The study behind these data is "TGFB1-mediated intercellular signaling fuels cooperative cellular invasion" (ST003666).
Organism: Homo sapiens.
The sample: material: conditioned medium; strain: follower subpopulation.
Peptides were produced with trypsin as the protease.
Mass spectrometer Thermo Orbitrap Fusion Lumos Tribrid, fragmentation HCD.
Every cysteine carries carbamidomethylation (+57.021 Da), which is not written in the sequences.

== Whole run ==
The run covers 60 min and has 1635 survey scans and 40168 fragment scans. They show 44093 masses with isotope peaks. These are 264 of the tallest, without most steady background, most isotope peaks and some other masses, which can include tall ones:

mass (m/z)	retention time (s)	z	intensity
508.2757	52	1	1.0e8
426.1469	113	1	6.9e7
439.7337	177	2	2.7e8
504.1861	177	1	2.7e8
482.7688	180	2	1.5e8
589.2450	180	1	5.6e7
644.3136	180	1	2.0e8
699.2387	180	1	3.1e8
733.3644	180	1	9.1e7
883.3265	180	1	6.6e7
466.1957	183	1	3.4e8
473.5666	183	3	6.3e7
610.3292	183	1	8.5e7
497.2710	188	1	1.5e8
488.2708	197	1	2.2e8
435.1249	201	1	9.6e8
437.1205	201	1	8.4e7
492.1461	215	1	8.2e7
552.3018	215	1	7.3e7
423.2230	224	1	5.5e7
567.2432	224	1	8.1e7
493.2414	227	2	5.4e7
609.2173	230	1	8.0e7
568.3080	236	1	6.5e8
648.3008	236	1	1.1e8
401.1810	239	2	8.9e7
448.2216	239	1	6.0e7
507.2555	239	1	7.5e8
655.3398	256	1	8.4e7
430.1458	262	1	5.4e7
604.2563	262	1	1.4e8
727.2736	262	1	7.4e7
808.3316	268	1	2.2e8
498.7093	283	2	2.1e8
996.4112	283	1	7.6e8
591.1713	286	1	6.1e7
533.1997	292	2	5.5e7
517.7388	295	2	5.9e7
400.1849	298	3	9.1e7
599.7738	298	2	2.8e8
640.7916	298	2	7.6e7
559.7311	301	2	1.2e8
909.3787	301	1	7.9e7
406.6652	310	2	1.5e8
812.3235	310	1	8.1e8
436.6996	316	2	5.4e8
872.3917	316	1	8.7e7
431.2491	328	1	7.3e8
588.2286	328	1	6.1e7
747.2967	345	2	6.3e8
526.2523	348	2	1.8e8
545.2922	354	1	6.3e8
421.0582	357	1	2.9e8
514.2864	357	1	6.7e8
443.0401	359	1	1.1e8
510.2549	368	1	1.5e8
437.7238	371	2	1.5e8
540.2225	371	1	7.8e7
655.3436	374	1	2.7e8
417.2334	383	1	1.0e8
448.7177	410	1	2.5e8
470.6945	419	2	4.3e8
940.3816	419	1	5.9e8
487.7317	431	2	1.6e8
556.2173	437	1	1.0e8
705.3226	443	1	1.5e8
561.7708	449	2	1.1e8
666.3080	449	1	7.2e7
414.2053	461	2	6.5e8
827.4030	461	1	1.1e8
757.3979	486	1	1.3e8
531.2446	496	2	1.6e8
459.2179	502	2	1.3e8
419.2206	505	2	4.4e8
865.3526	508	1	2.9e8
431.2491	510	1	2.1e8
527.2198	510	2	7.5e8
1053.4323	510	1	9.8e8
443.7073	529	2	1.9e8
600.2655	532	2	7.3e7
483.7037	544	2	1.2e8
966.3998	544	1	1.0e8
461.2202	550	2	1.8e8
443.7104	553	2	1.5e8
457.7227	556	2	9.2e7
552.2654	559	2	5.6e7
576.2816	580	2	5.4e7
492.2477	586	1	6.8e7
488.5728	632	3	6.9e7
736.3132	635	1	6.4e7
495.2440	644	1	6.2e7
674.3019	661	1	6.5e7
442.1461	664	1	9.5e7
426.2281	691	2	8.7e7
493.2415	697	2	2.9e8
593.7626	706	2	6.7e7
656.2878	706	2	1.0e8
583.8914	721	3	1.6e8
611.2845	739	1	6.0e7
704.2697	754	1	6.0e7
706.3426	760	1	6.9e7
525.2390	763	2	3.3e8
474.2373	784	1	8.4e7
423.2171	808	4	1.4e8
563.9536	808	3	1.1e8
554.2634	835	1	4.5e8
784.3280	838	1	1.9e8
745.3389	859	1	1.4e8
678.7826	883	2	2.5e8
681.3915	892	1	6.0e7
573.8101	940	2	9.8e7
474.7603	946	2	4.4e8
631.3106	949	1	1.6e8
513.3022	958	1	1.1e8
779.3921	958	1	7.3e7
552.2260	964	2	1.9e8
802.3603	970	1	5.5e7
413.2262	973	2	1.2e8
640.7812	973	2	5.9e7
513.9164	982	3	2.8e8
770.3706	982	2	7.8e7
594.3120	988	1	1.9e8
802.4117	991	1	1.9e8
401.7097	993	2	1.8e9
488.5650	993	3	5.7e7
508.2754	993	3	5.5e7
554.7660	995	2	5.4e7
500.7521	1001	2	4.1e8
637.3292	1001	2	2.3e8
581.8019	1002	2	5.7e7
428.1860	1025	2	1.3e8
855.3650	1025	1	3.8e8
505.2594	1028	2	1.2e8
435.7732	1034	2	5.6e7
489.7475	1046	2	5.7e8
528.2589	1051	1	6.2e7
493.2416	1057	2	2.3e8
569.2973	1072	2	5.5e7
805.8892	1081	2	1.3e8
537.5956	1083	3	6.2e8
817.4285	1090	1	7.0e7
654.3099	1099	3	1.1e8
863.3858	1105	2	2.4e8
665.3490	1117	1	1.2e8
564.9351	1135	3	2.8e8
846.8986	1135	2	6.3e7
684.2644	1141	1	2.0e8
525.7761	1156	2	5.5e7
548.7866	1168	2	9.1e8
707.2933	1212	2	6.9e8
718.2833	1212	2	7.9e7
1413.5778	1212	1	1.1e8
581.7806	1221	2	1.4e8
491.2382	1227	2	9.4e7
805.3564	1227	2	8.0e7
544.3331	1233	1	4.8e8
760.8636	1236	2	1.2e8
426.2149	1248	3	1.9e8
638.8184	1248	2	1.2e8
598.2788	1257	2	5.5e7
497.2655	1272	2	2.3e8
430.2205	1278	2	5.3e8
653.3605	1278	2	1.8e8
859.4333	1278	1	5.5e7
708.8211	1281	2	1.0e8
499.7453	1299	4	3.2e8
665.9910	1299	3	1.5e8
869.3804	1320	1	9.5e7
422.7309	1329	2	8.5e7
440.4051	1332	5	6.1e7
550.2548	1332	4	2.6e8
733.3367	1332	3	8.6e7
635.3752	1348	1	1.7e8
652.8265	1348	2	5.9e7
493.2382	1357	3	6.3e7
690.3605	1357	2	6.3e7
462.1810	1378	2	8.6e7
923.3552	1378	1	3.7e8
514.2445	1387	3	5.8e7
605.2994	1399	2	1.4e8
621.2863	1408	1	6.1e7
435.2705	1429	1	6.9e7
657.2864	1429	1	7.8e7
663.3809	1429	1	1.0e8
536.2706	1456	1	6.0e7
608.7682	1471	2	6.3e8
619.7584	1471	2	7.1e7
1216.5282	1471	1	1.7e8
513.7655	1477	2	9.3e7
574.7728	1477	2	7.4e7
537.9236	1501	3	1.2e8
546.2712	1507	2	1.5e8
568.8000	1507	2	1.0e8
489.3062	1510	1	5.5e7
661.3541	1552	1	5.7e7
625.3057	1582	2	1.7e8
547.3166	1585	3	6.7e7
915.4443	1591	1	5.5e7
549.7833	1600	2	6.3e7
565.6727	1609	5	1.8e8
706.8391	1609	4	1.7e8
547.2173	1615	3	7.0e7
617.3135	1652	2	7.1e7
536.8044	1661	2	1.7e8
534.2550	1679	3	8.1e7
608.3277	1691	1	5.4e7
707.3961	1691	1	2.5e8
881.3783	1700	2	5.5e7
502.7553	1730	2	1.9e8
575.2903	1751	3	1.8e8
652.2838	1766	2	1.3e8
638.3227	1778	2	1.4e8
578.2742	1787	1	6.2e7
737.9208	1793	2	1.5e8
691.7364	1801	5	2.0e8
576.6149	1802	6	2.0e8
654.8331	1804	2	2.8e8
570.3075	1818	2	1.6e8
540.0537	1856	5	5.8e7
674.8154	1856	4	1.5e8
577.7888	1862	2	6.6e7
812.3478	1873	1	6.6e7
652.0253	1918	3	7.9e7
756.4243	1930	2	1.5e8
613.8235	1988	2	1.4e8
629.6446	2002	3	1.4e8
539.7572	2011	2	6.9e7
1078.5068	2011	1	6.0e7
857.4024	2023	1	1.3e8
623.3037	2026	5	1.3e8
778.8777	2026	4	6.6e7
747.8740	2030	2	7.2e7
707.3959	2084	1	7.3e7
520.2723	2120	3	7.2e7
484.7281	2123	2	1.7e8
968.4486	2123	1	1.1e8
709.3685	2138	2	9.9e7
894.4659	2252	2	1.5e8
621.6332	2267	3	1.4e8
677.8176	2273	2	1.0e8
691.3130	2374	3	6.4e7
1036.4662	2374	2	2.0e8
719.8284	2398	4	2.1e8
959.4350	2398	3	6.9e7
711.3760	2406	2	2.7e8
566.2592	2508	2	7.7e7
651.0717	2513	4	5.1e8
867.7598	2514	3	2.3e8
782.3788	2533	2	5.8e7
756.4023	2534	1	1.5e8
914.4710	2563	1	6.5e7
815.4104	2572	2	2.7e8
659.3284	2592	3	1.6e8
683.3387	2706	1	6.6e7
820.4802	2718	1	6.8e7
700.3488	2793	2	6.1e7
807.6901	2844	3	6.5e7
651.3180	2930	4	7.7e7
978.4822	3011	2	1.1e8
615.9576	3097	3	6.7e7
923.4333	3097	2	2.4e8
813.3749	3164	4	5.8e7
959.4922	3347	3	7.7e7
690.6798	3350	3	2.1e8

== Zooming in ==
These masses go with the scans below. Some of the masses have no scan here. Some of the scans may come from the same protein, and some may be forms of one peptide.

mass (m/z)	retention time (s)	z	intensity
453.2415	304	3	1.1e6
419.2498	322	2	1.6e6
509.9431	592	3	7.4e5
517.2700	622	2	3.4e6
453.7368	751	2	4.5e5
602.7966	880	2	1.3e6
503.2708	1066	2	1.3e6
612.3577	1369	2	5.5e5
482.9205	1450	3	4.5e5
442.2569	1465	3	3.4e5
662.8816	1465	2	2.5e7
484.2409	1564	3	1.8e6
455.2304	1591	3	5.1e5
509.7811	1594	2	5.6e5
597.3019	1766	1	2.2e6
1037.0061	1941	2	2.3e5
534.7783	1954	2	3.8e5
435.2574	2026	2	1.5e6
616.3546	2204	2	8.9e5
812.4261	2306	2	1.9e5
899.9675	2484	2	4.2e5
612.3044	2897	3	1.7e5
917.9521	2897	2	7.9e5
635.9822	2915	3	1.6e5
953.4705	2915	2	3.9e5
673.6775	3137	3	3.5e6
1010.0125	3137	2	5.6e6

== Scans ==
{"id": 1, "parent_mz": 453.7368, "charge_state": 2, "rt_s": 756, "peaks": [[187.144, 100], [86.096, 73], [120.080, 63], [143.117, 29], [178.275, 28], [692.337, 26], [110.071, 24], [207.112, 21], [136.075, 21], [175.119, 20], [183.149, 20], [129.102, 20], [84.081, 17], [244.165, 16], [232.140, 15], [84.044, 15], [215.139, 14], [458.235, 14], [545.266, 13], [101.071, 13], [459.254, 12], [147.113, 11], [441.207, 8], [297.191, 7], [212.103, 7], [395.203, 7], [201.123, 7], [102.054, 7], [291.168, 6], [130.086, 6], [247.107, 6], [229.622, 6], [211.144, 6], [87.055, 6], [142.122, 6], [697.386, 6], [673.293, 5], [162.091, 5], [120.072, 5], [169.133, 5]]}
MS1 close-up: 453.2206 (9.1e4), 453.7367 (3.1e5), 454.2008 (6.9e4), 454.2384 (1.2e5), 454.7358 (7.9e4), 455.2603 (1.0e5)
Candidate sequences:
1. TIFSPEGR (high, 98%)
From: Proteasome subunit alpha type-6 (PSMA6, P60900) (or a close relative)
Ion assignments:
84.04 Imm-E-H2O
86.10 Imm-L/I
102.05 Imm-E
120.08 Imm-F
175.12 y1
187.14 a2
215.14 b2
229.62 y4++
232.14 y2
441.21 y4-NH3
458.24 y4
545.27 y5
692.34 y6

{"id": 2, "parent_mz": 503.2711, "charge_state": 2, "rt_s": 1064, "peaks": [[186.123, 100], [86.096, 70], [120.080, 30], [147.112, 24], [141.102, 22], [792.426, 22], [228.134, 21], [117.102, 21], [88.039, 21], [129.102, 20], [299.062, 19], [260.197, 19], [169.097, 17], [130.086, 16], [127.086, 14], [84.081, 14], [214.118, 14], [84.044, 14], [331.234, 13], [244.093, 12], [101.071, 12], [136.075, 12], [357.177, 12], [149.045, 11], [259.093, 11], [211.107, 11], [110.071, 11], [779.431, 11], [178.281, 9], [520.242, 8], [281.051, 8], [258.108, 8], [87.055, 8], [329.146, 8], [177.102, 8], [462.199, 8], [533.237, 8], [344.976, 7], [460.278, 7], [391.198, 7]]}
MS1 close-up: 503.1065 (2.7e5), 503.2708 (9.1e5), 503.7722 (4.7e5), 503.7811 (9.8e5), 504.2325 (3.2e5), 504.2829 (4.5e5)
Candidate sequences:
1. NVGFQEALK (high, 99%)
From: Beta-1,4-galactosyltransferase 1 (B4GALT1, P15291)
Ion assignments:
84.04 Imm-E-H2O
84.08 Imm-K-NH3
86.10 Imm-L/I
87.06 a1
101.07 Imm-Q
120.08 Imm-F
129.10 y1-H2O
130.09 y1-NH3
147.11 y1
186.12 a2
214.12 b2
258.11 int QE
260.20 y2
329.15 int QEA
331.23 y3
460.28 y4
462.20 int GFQE
792.43 y7

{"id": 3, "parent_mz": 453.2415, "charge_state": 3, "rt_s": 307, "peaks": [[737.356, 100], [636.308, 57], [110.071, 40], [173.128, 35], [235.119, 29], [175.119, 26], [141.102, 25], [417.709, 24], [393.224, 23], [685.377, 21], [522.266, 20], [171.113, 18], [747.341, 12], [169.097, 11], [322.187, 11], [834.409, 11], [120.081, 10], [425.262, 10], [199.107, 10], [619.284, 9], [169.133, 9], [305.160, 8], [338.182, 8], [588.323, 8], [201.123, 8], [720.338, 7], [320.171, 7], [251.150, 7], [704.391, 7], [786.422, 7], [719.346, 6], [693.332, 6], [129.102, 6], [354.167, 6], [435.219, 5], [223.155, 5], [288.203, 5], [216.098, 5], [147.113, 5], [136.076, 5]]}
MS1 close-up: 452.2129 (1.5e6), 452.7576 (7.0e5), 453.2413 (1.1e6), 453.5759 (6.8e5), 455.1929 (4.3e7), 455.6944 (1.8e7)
Candidate sequences:
1. SLHPHTPYHIR (high, 99%)
From: Tyrosine-protein kinase receptor UFO (AXL, P30530)
Ion assignments:
110.07 Imm-H
136.08 Imm-Y
173.13 a2
175.12 y1
201.12 b2
288.20 y2
320.17 b3-H2O
338.18 b3
425.26 y3
588.32 y4
685.38 y5
786.42 y6

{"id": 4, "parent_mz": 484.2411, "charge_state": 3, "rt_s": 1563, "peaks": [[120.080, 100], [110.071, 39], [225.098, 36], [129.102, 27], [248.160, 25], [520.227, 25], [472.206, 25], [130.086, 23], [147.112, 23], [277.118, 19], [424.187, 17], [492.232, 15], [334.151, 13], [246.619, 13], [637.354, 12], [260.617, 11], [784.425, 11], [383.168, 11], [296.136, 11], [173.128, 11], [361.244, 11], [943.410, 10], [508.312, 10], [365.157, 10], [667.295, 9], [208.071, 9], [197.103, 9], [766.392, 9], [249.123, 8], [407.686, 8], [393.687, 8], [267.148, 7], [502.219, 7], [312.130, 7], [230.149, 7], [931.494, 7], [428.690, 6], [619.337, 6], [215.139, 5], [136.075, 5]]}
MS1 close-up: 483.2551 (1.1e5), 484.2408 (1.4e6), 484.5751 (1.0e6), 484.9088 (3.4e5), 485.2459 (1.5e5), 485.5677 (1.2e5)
Candidate sequences:
1. SHSAHFFEFLTK (high, 99%)
From: D-dopachrome decarboxylase (DDT, P30046) (or a close relative)
Ion assignments:
110.07 Imm-H
120.08 Imm-F
129.10 y1-H2O
130.09 y1-NH3
147.11 y1
197.10 a2
215.14 int LT
225.10 b2
230.15 y2-H2O
248.16 y2
249.12 int FE-CO
260.62 b5++
277.12 int FE
296.14 int HSA
312.13 b3
334.15 b6++
361.24 y3
365.16 b4-H2O
383.17 b4
407.69 b7++
424.19 int FFE
472.21 b8++
492.23 a5
502.22 b5-H2O
508.31 y4
520.23 b5
637.35 y5
667.30 b6
784.43 y6
931.49 y7
943.41 b8

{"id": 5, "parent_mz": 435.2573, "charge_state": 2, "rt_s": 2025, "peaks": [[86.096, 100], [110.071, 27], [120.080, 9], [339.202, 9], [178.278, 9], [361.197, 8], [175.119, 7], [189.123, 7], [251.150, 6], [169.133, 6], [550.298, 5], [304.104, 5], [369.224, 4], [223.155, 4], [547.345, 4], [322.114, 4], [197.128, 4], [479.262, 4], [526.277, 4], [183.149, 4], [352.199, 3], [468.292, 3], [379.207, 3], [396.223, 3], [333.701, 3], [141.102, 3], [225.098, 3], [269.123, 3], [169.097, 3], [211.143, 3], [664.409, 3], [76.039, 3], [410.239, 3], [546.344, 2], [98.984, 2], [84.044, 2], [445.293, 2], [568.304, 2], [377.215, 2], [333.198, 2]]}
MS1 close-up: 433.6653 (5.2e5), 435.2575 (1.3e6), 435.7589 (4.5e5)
Candidate sequences:
1. APLQGTLLG (medium, 70%)
From: Tyrosine-protein kinase receptor UFO (AXL, P30530), if the peptide is right
Ion assignments:
76.04 y1
84.04 Imm-Q-NH3
86.10 Imm-L/I
141.10 a2
169.10 b2
183.15 int PL-CO
189.12 y2
211.14 int PL
339.20 int PLQ
396.22 int PLQG
410.24 b4
550.30 b6-H2O
568.30 b6

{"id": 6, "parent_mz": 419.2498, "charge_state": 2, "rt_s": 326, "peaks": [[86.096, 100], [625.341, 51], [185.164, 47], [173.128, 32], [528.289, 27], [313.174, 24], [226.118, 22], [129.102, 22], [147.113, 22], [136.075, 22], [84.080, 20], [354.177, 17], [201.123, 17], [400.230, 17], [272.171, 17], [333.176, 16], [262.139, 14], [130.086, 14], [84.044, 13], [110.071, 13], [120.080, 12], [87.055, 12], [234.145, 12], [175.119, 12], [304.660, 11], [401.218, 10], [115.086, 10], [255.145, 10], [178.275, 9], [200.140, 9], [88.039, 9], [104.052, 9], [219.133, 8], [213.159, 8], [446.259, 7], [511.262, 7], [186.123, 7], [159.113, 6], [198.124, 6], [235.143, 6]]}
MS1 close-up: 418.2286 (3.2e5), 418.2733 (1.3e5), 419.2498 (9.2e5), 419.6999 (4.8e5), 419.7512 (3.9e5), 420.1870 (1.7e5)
Candidate sequences:
1. VLPQQPR (high, 99%)
From: Tyrosine-protein kinase receptor UFO (AXL, P30530)
Ion assignments:
84.04 Imm-Q-NH3
86.10 Imm-L/I
175.12 y1
185.16 a2
198.12 int PQ-CO
213.16 b2
226.12 int PQ
255.15 y2-NH3
272.17 y2
304.66 y5-NH3++
313.17 y5++
354.18 int PQQ
400.23 y3
511.26 y4-NH3
528.29 y4
625.34 y5

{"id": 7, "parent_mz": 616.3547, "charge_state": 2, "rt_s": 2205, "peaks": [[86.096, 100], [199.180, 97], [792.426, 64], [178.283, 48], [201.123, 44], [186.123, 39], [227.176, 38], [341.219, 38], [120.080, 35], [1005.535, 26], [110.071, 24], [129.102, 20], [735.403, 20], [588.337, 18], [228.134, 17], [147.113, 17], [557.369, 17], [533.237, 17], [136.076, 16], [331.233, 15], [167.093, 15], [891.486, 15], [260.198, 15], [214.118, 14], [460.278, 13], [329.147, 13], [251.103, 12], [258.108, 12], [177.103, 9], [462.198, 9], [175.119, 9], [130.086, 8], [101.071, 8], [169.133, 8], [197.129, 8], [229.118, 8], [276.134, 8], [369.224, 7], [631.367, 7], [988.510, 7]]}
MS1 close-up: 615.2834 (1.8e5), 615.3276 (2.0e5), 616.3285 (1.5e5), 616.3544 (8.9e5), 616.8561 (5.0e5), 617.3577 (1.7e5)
Against scan 2, the neutral mass is about 226.17 Da heavier. Shared peaks include scan 2's y1, y2, y3, y4 and y7.
Candidate sequences:
1. LLNVGFQEALK (high, 99%)
From: Beta-1,4-galactosyltransferase 1 (B4GALT1, P15291)
Ion assignments:
86.10 Imm-L/I
101.07 Imm-Q
120.08 Imm-F
129.10 y1-H2O
130.09 y1-NH3
147.11 y1
186.12 int NV-CO
199.18 a2
214.12 int NV
227.18 b2
228.13 int LN
258.11 int QE
260.20 y2
276.13 int FQ
329.15 int QEA
331.23 y3
341.22 b3
460.28 y4
462.20 int GFQE
588.34 y5
735.40 y6
792.43 y7
891.49 y8
988.51 y9-NH3
1005.54 y9

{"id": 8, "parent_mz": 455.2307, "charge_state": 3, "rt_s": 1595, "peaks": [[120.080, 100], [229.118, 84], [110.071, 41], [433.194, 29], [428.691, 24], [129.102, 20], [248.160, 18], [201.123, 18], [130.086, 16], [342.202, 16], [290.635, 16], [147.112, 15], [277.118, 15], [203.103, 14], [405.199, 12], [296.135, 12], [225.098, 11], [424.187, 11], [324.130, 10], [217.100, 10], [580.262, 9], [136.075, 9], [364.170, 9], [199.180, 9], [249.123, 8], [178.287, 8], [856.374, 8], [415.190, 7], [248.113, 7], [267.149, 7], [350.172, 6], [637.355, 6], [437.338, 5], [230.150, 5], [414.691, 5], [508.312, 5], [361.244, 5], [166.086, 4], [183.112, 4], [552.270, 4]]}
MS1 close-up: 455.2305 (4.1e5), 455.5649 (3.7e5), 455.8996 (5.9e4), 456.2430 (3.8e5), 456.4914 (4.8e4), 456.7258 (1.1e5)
Against scan 4, this peptide measures about 87.03 Da lighter. The peaks in common include that scan's y1, y2, y3, y4 and y5. Shifted by that mass, divided by the ion's charge: that scan's b3 to 225.10 (b2 here), b4 to 296.14 (b3 here), b5 to 433.19 (b4 here), b5++ to 217.10 (b4++ here), b6 to 580.26 (b5 here).
Candidate sequences:
1. HSAHFFEFLTK (high, 99%)
From: D-dopachrome decarboxylase (DDT, P30046) (or a close relative)
Ion assignments:
110.07 Imm-H
120.08 Imm-F
129.10 y1-H2O
130.09 y1-NH3
147.11 y1
217.10 b4++
225.10 b2
230.15 y2-H2O
248.16 y2
249.12 int FE-CO
277.12 int FE
290.64 b5++
296.14 b3
361.24 y3
364.17 b6++
405.20 a4
424.19 int FFE
428.69 b7++
433.19 b4
508.31 y4
552.27 a5
580.26 b5
637.36 y5
856.37 b7

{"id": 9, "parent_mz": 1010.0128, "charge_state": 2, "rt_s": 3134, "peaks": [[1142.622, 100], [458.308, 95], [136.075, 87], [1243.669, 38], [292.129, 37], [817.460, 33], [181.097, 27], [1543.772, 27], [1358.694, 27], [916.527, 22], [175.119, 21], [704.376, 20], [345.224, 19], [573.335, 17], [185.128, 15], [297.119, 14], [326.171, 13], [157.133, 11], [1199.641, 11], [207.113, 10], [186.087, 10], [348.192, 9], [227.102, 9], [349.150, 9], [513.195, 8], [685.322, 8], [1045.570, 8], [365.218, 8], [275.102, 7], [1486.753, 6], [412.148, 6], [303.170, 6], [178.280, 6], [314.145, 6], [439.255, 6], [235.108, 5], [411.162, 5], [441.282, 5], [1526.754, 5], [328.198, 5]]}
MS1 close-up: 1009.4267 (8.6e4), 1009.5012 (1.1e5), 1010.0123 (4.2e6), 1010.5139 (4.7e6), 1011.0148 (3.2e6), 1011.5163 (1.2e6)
Candidate sequences:
1. LAYQGQDTPEVLMDIGLR (high, 99%)
From: Tyrosine-protein kinase receptor UFO (AXL, P30530)
Ion assignments:
136.08 Imm-Y
157.13 a2
175.12 y1
185.13 b2
186.09 int QG
207.11 int AY-CO
227.10 int PE
235.11 int AY
292.13 int YQ
314.15 int QGQ
326.17 int PEV
328.20 y3-NH3
345.22 y3
348.19 b3
349.15 int YQG
439.26 int PEVL
441.28 y4-NH3
458.31 y4
573.34 y5
685.32 int PEVLMD
704.38 y6
817.46 y7
916.53 y8
1045.57 y9
1142.62 y10
1243.67 y11
1358.69 y12
1486.75 y13
1526.75 y14-NH3
1543.77 y14

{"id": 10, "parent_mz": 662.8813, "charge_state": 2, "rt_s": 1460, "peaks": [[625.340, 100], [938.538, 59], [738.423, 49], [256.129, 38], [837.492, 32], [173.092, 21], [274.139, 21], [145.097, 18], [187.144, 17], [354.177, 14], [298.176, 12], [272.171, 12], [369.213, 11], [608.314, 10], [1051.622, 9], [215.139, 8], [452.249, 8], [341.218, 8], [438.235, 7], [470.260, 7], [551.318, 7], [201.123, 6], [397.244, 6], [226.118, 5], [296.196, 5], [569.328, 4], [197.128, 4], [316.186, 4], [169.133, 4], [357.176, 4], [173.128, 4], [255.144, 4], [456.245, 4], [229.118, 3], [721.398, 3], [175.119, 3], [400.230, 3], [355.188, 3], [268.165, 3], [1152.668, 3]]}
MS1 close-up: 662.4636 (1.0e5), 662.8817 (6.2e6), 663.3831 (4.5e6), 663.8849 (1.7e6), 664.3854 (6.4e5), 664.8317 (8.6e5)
Relative to scan 6, the neutral mass is about 487.26 Da heavier. The peaks in common include that scan's y1, y2, y3 and y5.
Candidate sequences:
1. TATITVLPQQPR (high, 99%)
From: Tyrosine-protein kinase receptor UFO (AXL, P30530)
Ion assignments:
145.10 a2
173.09 b2
173.13 int TV-CO
175.12 y1
187.14 int TI-CO
197.13 int TI-H2O
201.12 int TV
215.14 int TI
226.12 int PQ
255.14 y2-NH3
256.13 b3-H2O
272.17 y2
274.14 b3
298.18 int TIT-H2O
316.19 int TIT
354.18 int PQQ
369.21 b4-H2O
400.23 y3
470.26 b5-H2O
569.33 b6-H2O
608.31 y5-NH3
625.34 y5
721.40 y6-NH3
738.42 y6
837.49 y7
938.54 y8
1051.62 y9
1152.67 y10

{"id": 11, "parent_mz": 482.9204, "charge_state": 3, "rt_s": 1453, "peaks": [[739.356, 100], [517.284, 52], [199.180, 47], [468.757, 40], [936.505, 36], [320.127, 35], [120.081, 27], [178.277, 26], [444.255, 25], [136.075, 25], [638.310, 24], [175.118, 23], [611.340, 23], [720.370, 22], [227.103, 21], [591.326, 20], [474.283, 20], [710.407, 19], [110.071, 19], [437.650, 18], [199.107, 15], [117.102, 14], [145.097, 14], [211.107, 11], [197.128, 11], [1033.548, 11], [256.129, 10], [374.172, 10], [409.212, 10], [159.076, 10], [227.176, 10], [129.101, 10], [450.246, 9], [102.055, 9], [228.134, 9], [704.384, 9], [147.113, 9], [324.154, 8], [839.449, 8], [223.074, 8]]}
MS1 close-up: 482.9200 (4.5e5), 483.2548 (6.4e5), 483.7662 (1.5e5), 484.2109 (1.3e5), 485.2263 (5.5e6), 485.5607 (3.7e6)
Candidate sequences:
1. VQGEPPEVHWLR (high, 99%)
From: Tyrosine-protein kinase receptor UFO (AXL, P30530)
Ion assignments:
102.06 Imm-E
110.07 Imm-H
175.12 y1
211.11 b2-NH3
228.13 b2
324.15 int EPP
468.76 y7++
474.28 y3
517.28 y8++
611.34 y4
710.41 y5
839.45 y6
936.51 y7
1033.55 y8

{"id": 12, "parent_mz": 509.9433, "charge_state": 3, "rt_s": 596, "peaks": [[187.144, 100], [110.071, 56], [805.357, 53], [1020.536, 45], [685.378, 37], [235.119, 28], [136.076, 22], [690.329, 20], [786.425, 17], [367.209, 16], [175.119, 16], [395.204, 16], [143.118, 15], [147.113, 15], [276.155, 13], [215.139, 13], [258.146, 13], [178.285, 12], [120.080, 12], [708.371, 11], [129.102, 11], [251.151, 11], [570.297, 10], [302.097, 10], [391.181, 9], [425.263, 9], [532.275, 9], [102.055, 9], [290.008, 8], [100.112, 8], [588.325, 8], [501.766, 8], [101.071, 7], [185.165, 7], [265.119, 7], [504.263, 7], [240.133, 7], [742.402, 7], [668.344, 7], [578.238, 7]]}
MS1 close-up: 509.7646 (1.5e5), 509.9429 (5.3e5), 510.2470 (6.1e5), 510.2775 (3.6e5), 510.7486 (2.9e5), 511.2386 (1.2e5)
Against scan 3, the neutral mass is about 170.11 Da heavier. Shared peaks include that scan's y1, y3, y4, y5 and y6.
Candidate sequences:
1. LGSLHPHTPYHIR (high, 99%)
From: Tyrosine-protein kinase receptor UFO (AXL, P30530)
Ion assignments:
110.07 Imm-H
136.08 Imm-Y
143.12 a2
175.12 y1
235.12 int HP
240.13 b3-H2O
251.15 int LH
258.15 b3
395.20 int GSLH
425.26 y3
501.77 y8-H2O++
504.26 precursor-NH3+++
570.30 y9-H2O++
588.33 y4
685.38 y5
742.40 b7
786.43 y6
1020.54 y8

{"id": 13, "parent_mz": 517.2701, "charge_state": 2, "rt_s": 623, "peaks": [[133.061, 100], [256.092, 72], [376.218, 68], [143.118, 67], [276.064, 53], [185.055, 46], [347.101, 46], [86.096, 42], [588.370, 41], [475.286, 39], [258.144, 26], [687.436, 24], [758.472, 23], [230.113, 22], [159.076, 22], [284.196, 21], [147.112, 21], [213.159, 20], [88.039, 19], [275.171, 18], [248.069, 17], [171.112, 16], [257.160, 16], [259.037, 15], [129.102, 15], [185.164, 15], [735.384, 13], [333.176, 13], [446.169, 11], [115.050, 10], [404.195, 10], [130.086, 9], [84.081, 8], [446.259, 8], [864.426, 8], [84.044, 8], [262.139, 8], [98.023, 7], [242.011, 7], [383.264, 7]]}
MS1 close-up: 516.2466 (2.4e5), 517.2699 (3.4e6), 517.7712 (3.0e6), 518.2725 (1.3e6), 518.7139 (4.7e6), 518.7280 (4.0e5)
Candidate sequences:
1. DCAVIVTQK (high, 99%)
From: Proteasome subunit alpha type-6 (PSMA6, P60900)
Ion assignments:
84.04 Imm-Q-NH3
84.08 Imm-K-NH3
86.10 Imm-L/I
88.04 a1
129.10 y1-H2O
130.09 y1-NH3
143.12 int AV-CO
147.11 y1
171.11 int AV
185.16 int VI-CO
213.16 int VI
230.11 int TQ
248.07 a2
257.16 y2-H2O
258.14 y2-NH3
275.17 y2
276.06 b2
284.20 int AVI
347.10 b3
376.22 y3
383.26 int AVIV
446.17 b4
475.29 y4
588.37 y5
687.44 y6
758.47 y7

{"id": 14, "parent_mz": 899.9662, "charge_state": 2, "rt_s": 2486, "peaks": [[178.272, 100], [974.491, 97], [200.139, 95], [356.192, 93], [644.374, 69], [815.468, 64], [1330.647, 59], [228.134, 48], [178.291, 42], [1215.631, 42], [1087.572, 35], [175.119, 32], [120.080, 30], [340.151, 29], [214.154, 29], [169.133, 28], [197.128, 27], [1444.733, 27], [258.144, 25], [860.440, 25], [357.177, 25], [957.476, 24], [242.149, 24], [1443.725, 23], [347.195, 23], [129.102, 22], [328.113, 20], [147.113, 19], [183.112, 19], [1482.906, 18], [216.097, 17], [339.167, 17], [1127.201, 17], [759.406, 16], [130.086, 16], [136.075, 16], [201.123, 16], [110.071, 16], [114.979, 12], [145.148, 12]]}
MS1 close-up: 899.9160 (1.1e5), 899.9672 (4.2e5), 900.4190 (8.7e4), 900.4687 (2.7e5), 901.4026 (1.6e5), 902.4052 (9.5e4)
Candidate sequences:
1. NLQIDQINTDLNLER (high, 99%)
From: Myosin-9 (MYH9, P35579)
Ion assignments:
175.12 y1
200.14 a2
214.15 int LQ-CO
216.10 int NT
228.13 b2
242.15 int LQ
339.17 b3-NH3
356.19 b3
357.18 int QID
644.37 y5
759.41 y6
860.44 y7
957.48 y8-NH3
974.49 y8
1087.57 y9
1215.63 y10
1330.65 y11
1443.73 y12
1444.73 y12 isotope

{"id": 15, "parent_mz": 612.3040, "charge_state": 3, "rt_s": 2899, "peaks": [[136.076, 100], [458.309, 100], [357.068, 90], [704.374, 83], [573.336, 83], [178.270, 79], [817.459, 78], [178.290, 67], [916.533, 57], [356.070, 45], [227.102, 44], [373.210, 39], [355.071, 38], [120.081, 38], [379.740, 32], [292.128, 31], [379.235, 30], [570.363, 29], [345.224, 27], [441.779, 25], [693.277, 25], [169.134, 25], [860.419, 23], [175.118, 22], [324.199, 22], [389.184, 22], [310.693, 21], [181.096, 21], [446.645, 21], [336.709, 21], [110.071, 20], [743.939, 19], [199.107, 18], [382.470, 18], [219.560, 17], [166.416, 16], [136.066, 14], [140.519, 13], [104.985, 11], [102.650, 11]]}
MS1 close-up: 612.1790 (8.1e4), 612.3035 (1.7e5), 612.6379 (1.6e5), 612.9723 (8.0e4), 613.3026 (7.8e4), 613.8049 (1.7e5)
Against scan 9, the neutral mass is about 184.12 Da lighter. Recurring here: scan 9's y1, y3, y4, y5, y6, y7 and y8.
Candidate sequences:
1. YQGQDTPEVLMDIGLR (high, 99%)
From: Tyrosine-protein kinase receptor UFO (AXL, P30530)
Ion assignments:
136.08 Imm-Y
175.12 y1
181.10 int TP-H2O
199.11 int TP
227.10 int PE
292.13 b2
345.22 y3
458.31 y4
573.34 y5
693.28 b6
704.37 y6
817.46 y7
916.53 y8

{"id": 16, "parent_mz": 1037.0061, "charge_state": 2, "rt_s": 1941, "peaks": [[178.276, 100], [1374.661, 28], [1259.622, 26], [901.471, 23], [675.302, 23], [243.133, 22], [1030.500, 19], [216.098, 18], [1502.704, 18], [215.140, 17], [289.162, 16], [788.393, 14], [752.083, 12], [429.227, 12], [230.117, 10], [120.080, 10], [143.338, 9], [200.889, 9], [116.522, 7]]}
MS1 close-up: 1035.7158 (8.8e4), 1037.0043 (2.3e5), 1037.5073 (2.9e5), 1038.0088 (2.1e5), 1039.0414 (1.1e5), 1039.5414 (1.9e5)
Candidate sequences:
1. LESQLQDTQELLQEENR (high, 99%)
From: Myosin-9 (MYH9, P35579)
Ion assignments:
215.14 a2
216.10 int SQ
243.13 b2
289.16 y2
675.30 y5
788.39 y6
901.47 y7
1030.50 y8
1259.62 y10
1374.66 y11
1502.70 y12

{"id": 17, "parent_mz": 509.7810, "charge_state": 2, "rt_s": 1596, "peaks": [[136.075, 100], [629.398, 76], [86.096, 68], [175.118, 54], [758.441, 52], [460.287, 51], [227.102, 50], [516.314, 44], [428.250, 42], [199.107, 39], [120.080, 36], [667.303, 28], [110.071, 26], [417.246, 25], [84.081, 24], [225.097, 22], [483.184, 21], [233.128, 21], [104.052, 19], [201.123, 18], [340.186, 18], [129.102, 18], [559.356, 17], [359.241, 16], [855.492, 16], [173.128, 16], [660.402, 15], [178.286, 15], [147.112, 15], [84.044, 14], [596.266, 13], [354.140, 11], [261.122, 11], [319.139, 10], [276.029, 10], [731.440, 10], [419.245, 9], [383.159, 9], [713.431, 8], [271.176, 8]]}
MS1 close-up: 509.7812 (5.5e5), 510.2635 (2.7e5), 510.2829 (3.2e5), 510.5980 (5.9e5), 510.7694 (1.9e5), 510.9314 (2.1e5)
Candidate sequences:
1. YPELVLER (high, 99%)
From: Protocadherin gamma-A3 (PCDHGA3, Q9Y5H0) (or a close relative)
Ion assignments:
84.04 Imm-E-H2O
86.10 Imm-L/I
136.08 Imm-Y
175.12 y1
199.11 int PE-CO
227.10 int PE
233.13 a2
261.12 b2
340.19 int PEL
417.25 y3
419.25 y7-H2O++
428.25 y7++
516.31 y4
629.40 y5
758.44 y6
855.49 y7

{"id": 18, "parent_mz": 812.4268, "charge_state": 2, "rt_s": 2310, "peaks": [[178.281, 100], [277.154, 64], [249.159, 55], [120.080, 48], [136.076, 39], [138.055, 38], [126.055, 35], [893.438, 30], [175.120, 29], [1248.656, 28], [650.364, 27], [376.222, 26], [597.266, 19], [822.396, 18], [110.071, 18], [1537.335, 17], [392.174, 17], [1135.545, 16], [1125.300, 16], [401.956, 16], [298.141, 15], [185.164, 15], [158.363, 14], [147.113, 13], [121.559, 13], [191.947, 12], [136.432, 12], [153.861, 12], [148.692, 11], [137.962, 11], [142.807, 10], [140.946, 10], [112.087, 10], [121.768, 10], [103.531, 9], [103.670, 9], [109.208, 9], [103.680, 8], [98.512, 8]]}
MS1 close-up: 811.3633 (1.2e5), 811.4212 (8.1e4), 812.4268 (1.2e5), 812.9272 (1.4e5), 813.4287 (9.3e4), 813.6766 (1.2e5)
Candidate sequences:
1. IYVINQAGDTIFNR (high, 99%)
From: Beta-1,4-galactosyltransferase 1 (B4GALT1, P15291)
Ion assignments:
112.09 Imm-R-NH3
120.08 Imm-F
136.08 Imm-Y
175.12 y1
249.16 a2
277.15 b2
376.22 b3
650.36 y5
822.40 y7
893.44 y8
1135.55 y10
1248.66 y11

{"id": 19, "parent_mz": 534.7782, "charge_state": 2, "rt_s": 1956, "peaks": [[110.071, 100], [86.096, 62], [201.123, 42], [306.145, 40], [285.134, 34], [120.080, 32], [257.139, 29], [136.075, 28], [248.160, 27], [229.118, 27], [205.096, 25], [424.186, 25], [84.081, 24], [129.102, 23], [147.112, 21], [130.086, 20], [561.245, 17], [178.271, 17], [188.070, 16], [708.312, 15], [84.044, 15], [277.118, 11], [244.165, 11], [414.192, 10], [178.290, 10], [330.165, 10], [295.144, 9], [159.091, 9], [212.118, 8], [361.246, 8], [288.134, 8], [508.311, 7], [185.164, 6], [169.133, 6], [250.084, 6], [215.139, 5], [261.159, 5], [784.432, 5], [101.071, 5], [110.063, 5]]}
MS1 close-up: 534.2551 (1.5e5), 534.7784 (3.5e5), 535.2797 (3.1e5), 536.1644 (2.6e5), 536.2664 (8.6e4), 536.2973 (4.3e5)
Relative to scan 8, the neutral mass is about 295.13 Da lighter. Recurring here: scan 8's y1, y2, y3 and y4. Moved by the same mass: that scan's b5 to 285.13 (b2 here), b7 to 561.25 (b4 here).
Candidate sequences:
1. HFFEFLTK (high, 99%)
From: D-dopachrome decarboxylase (DDT, P30046) (or a close relative)
Ion assignments:
84.04 Imm-E-H2O
84.08 Imm-K-NH3
86.10 Imm-L/I
110.07 Imm-H
120.08 Imm-F
129.10 y1-H2O
130.09 y1-NH3
147.11 y1
215.14 int LT
248.16 y2
257.14 a2
261.16 int FL
277.12 int FE
285.13 b2
295.14 int FF
361.25 y3
414.19 b3-H2O
424.19 int FFE
508.31 y4
561.25 b4
708.31 b5

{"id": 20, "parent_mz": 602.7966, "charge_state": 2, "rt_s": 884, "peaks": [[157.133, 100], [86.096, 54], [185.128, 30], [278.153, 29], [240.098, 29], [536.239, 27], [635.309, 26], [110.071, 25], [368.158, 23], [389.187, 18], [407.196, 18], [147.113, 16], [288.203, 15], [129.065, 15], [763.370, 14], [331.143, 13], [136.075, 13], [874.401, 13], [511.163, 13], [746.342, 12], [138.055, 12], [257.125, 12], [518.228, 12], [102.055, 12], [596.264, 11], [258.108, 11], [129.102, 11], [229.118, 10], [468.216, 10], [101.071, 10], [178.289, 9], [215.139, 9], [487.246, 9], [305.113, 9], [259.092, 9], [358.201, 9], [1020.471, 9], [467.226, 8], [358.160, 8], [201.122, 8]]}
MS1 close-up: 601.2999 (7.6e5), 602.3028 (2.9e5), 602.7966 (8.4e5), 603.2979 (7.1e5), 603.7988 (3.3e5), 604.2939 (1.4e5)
Candidate sequences:
1. ALEQQVEEMK (high, 99%)
From: Myosin-9 (MYH9, P35579)
Ion assignments:
86.10 Imm-L/I
101.07 Imm-Q
102.06 Imm-E
129.10 y1-H2O
147.11 y1
157.13 a2
185.13 b2
201.12 int VE-CO
229.12 int VE
240.10 int EQ-H2O
257.13 int QQ
258.11 int EQ
259.09 int EE
278.15 y2
358.16 int VEE
389.19 y3-H2O
407.20 y3
518.23 y4-H2O
536.24 y4
635.31 y5
746.34 y6-NH3
763.37 y6
874.40 y7-NH3
1020.47 y8

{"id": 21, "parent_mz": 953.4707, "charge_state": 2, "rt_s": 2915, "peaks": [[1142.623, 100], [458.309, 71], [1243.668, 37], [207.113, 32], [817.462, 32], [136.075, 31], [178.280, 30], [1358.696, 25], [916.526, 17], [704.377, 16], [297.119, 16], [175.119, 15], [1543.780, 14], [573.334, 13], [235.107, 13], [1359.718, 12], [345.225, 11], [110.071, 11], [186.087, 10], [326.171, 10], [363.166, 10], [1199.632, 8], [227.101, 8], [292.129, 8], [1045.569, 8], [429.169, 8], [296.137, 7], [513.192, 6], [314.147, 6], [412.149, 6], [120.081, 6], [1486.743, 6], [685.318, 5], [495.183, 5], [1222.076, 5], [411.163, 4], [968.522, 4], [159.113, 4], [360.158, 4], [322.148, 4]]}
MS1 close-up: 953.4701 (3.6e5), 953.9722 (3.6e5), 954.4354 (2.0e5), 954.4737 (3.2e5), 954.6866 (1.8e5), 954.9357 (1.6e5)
Against scan 15, this peptide measures about 71.04 Da heavier. Shared peaks include that scan's y1, y3, y4, y5, y6, y7 and y8. Shifted by that mass: scan 15's b2 to 363.17 (b3 here).
Candidate sequences:
1. AYQGQDTPEVLMDIGLR (high, 99%)
From: Tyrosine-protein kinase receptor UFO (AXL, P30530)
Ion assignments:
136.08 Imm-Y
175.12 y1
186.09 int QG
207.11 a2
227.10 int PE
235.11 b2
292.13 int YQ
314.15 int QGQ
326.17 int PEV
345.23 y3
360.16 int LMD
363.17 b3
429.17 int QGQD
458.31 y4
573.33 y5
685.32 int PEVLMD
704.38 y6
817.46 y7
916.53 y8
1045.57 y9
1142.62 y10
1243.67 y11
1358.70 y12
1486.74 y13
1543.78 y14

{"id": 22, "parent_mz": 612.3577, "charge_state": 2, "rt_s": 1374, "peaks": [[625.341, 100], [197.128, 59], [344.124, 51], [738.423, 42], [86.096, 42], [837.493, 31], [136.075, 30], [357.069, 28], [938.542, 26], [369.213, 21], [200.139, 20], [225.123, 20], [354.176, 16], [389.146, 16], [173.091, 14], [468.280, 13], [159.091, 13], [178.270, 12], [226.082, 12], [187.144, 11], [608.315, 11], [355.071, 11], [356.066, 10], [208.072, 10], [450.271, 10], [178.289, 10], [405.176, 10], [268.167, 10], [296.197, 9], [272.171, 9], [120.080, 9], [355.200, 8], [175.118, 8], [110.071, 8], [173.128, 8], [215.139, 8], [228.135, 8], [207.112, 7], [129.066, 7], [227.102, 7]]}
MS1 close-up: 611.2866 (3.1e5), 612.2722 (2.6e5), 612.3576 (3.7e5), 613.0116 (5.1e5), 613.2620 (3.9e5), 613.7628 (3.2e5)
Against scan 10, this peptide measures about 101.05 Da lighter. The peaks in common include that scan's y1, y2, y5, y6, y7 and y8. Moved by the same mass: scan 10's b3 to 173.09 (b2 here).
Candidate sequences:
1. ATITVLPQQPR (high, 99%)
From: Tyrosine-protein kinase receptor UFO (AXL, P30530)
Ion assignments:
86.10 Imm-L/I
173.09 b2
175.12 y1
187.14 int TI-CO
197.13 int TI-H2O
215.14 int TI
268.17 b3-H2O
272.17 y2
354.18 int PQQ
369.21 b4-H2O
468.28 b5-H2O
608.32 y5-NH3
625.34 y5
738.42 y6
837.49 y7
938.54 y8

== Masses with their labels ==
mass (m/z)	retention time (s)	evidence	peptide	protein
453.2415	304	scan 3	SLHPHTPYHIR	AXL
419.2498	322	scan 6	VLPQQPR	AXL
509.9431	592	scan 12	LGSLHPHTPYHIR	AXL
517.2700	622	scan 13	DCAVIVTQK	PSMA6
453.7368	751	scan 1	TIFSPEGR	PSMA6 (or a close relative)
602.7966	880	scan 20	ALEQQVEEMK	MYH9
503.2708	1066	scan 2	NVGFQEALK	B4GALT1
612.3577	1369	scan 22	ATITVLPQQPR	AXL
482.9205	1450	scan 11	VQGEPPEVHWLR	AXL
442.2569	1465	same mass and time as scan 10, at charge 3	TATITVLPQQPR	AXL
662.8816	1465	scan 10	TATITVLPQQPR	AXL
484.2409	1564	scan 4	SHSAHFFEFLTK	DDT (or a close relative)
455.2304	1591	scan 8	HSAHFFEFLTK	DDT (or a close relative)
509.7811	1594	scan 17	YPELVLER	PCDHGA3 (or a close relative)
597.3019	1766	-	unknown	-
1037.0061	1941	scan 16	LESQLQDTQELLQEENR	MYH9
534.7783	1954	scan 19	HFFEFLTK	DDT (or a close relative)
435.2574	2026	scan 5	APLQGTLLG (uncertain)	AXL, if the peptide is right
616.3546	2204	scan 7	LLNVGFQEALK	B4GALT1
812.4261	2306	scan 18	IYVINQAGDTIFNR	B4GALT1
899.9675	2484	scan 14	NLQIDQINTDLNLER	MYH9
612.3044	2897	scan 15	YQGQDTPEVLMDIGLR	AXL
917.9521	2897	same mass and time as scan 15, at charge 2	YQGQDTPEVLMDIGLR	AXL
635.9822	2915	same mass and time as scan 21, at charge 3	AYQGQDTPEVLMDIGLR	AXL
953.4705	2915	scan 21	AYQGQDTPEVLMDIGLR	AXL
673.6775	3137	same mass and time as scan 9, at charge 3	LAYQGQDTPEVLMDIGLR	AXL
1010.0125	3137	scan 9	LAYQGQDTPEVLMDIGLR	AXL

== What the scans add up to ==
- Scans 1 and 13: 2 peptides of Proteasome subunit alpha type-6 (PSMA6, P60900). These scans cover residues 14-21 and 46-54 of its 246 residues. 1 of the peptides could also come from a close relative.
- Scans 2, 7 and 18: 3 peptides of Beta-1,4-galactosyltransferase 1 (B4GALT1, P15291). These scans cover residues 211-224 and 227-237 of its 398 residues.
- Scans 3, 6, 9, 10, 11, 12, 15, 21 and 22: 9 peptides of Tyrosine-protein kinase receptor UFO (AXL, P30530). These scans cover residues 60-71, 218-229, 296-308 and 369-386 of its 894 residues. Scan 5 may belong here too.
- Scans 4, 8 and 19: 3 peptides of D-dopachrome decarboxylase (DDT, P30046). These scans cover residues 76-87 of its 118 residues. Each could also come from a close relative.
- Scans 14, 16 and 20: 3 peptides of Myosin-9 (MYH9, P35579). These scans cover residues 1306-1322, 1529-1538 and 1756-1770 of its 1960 residues.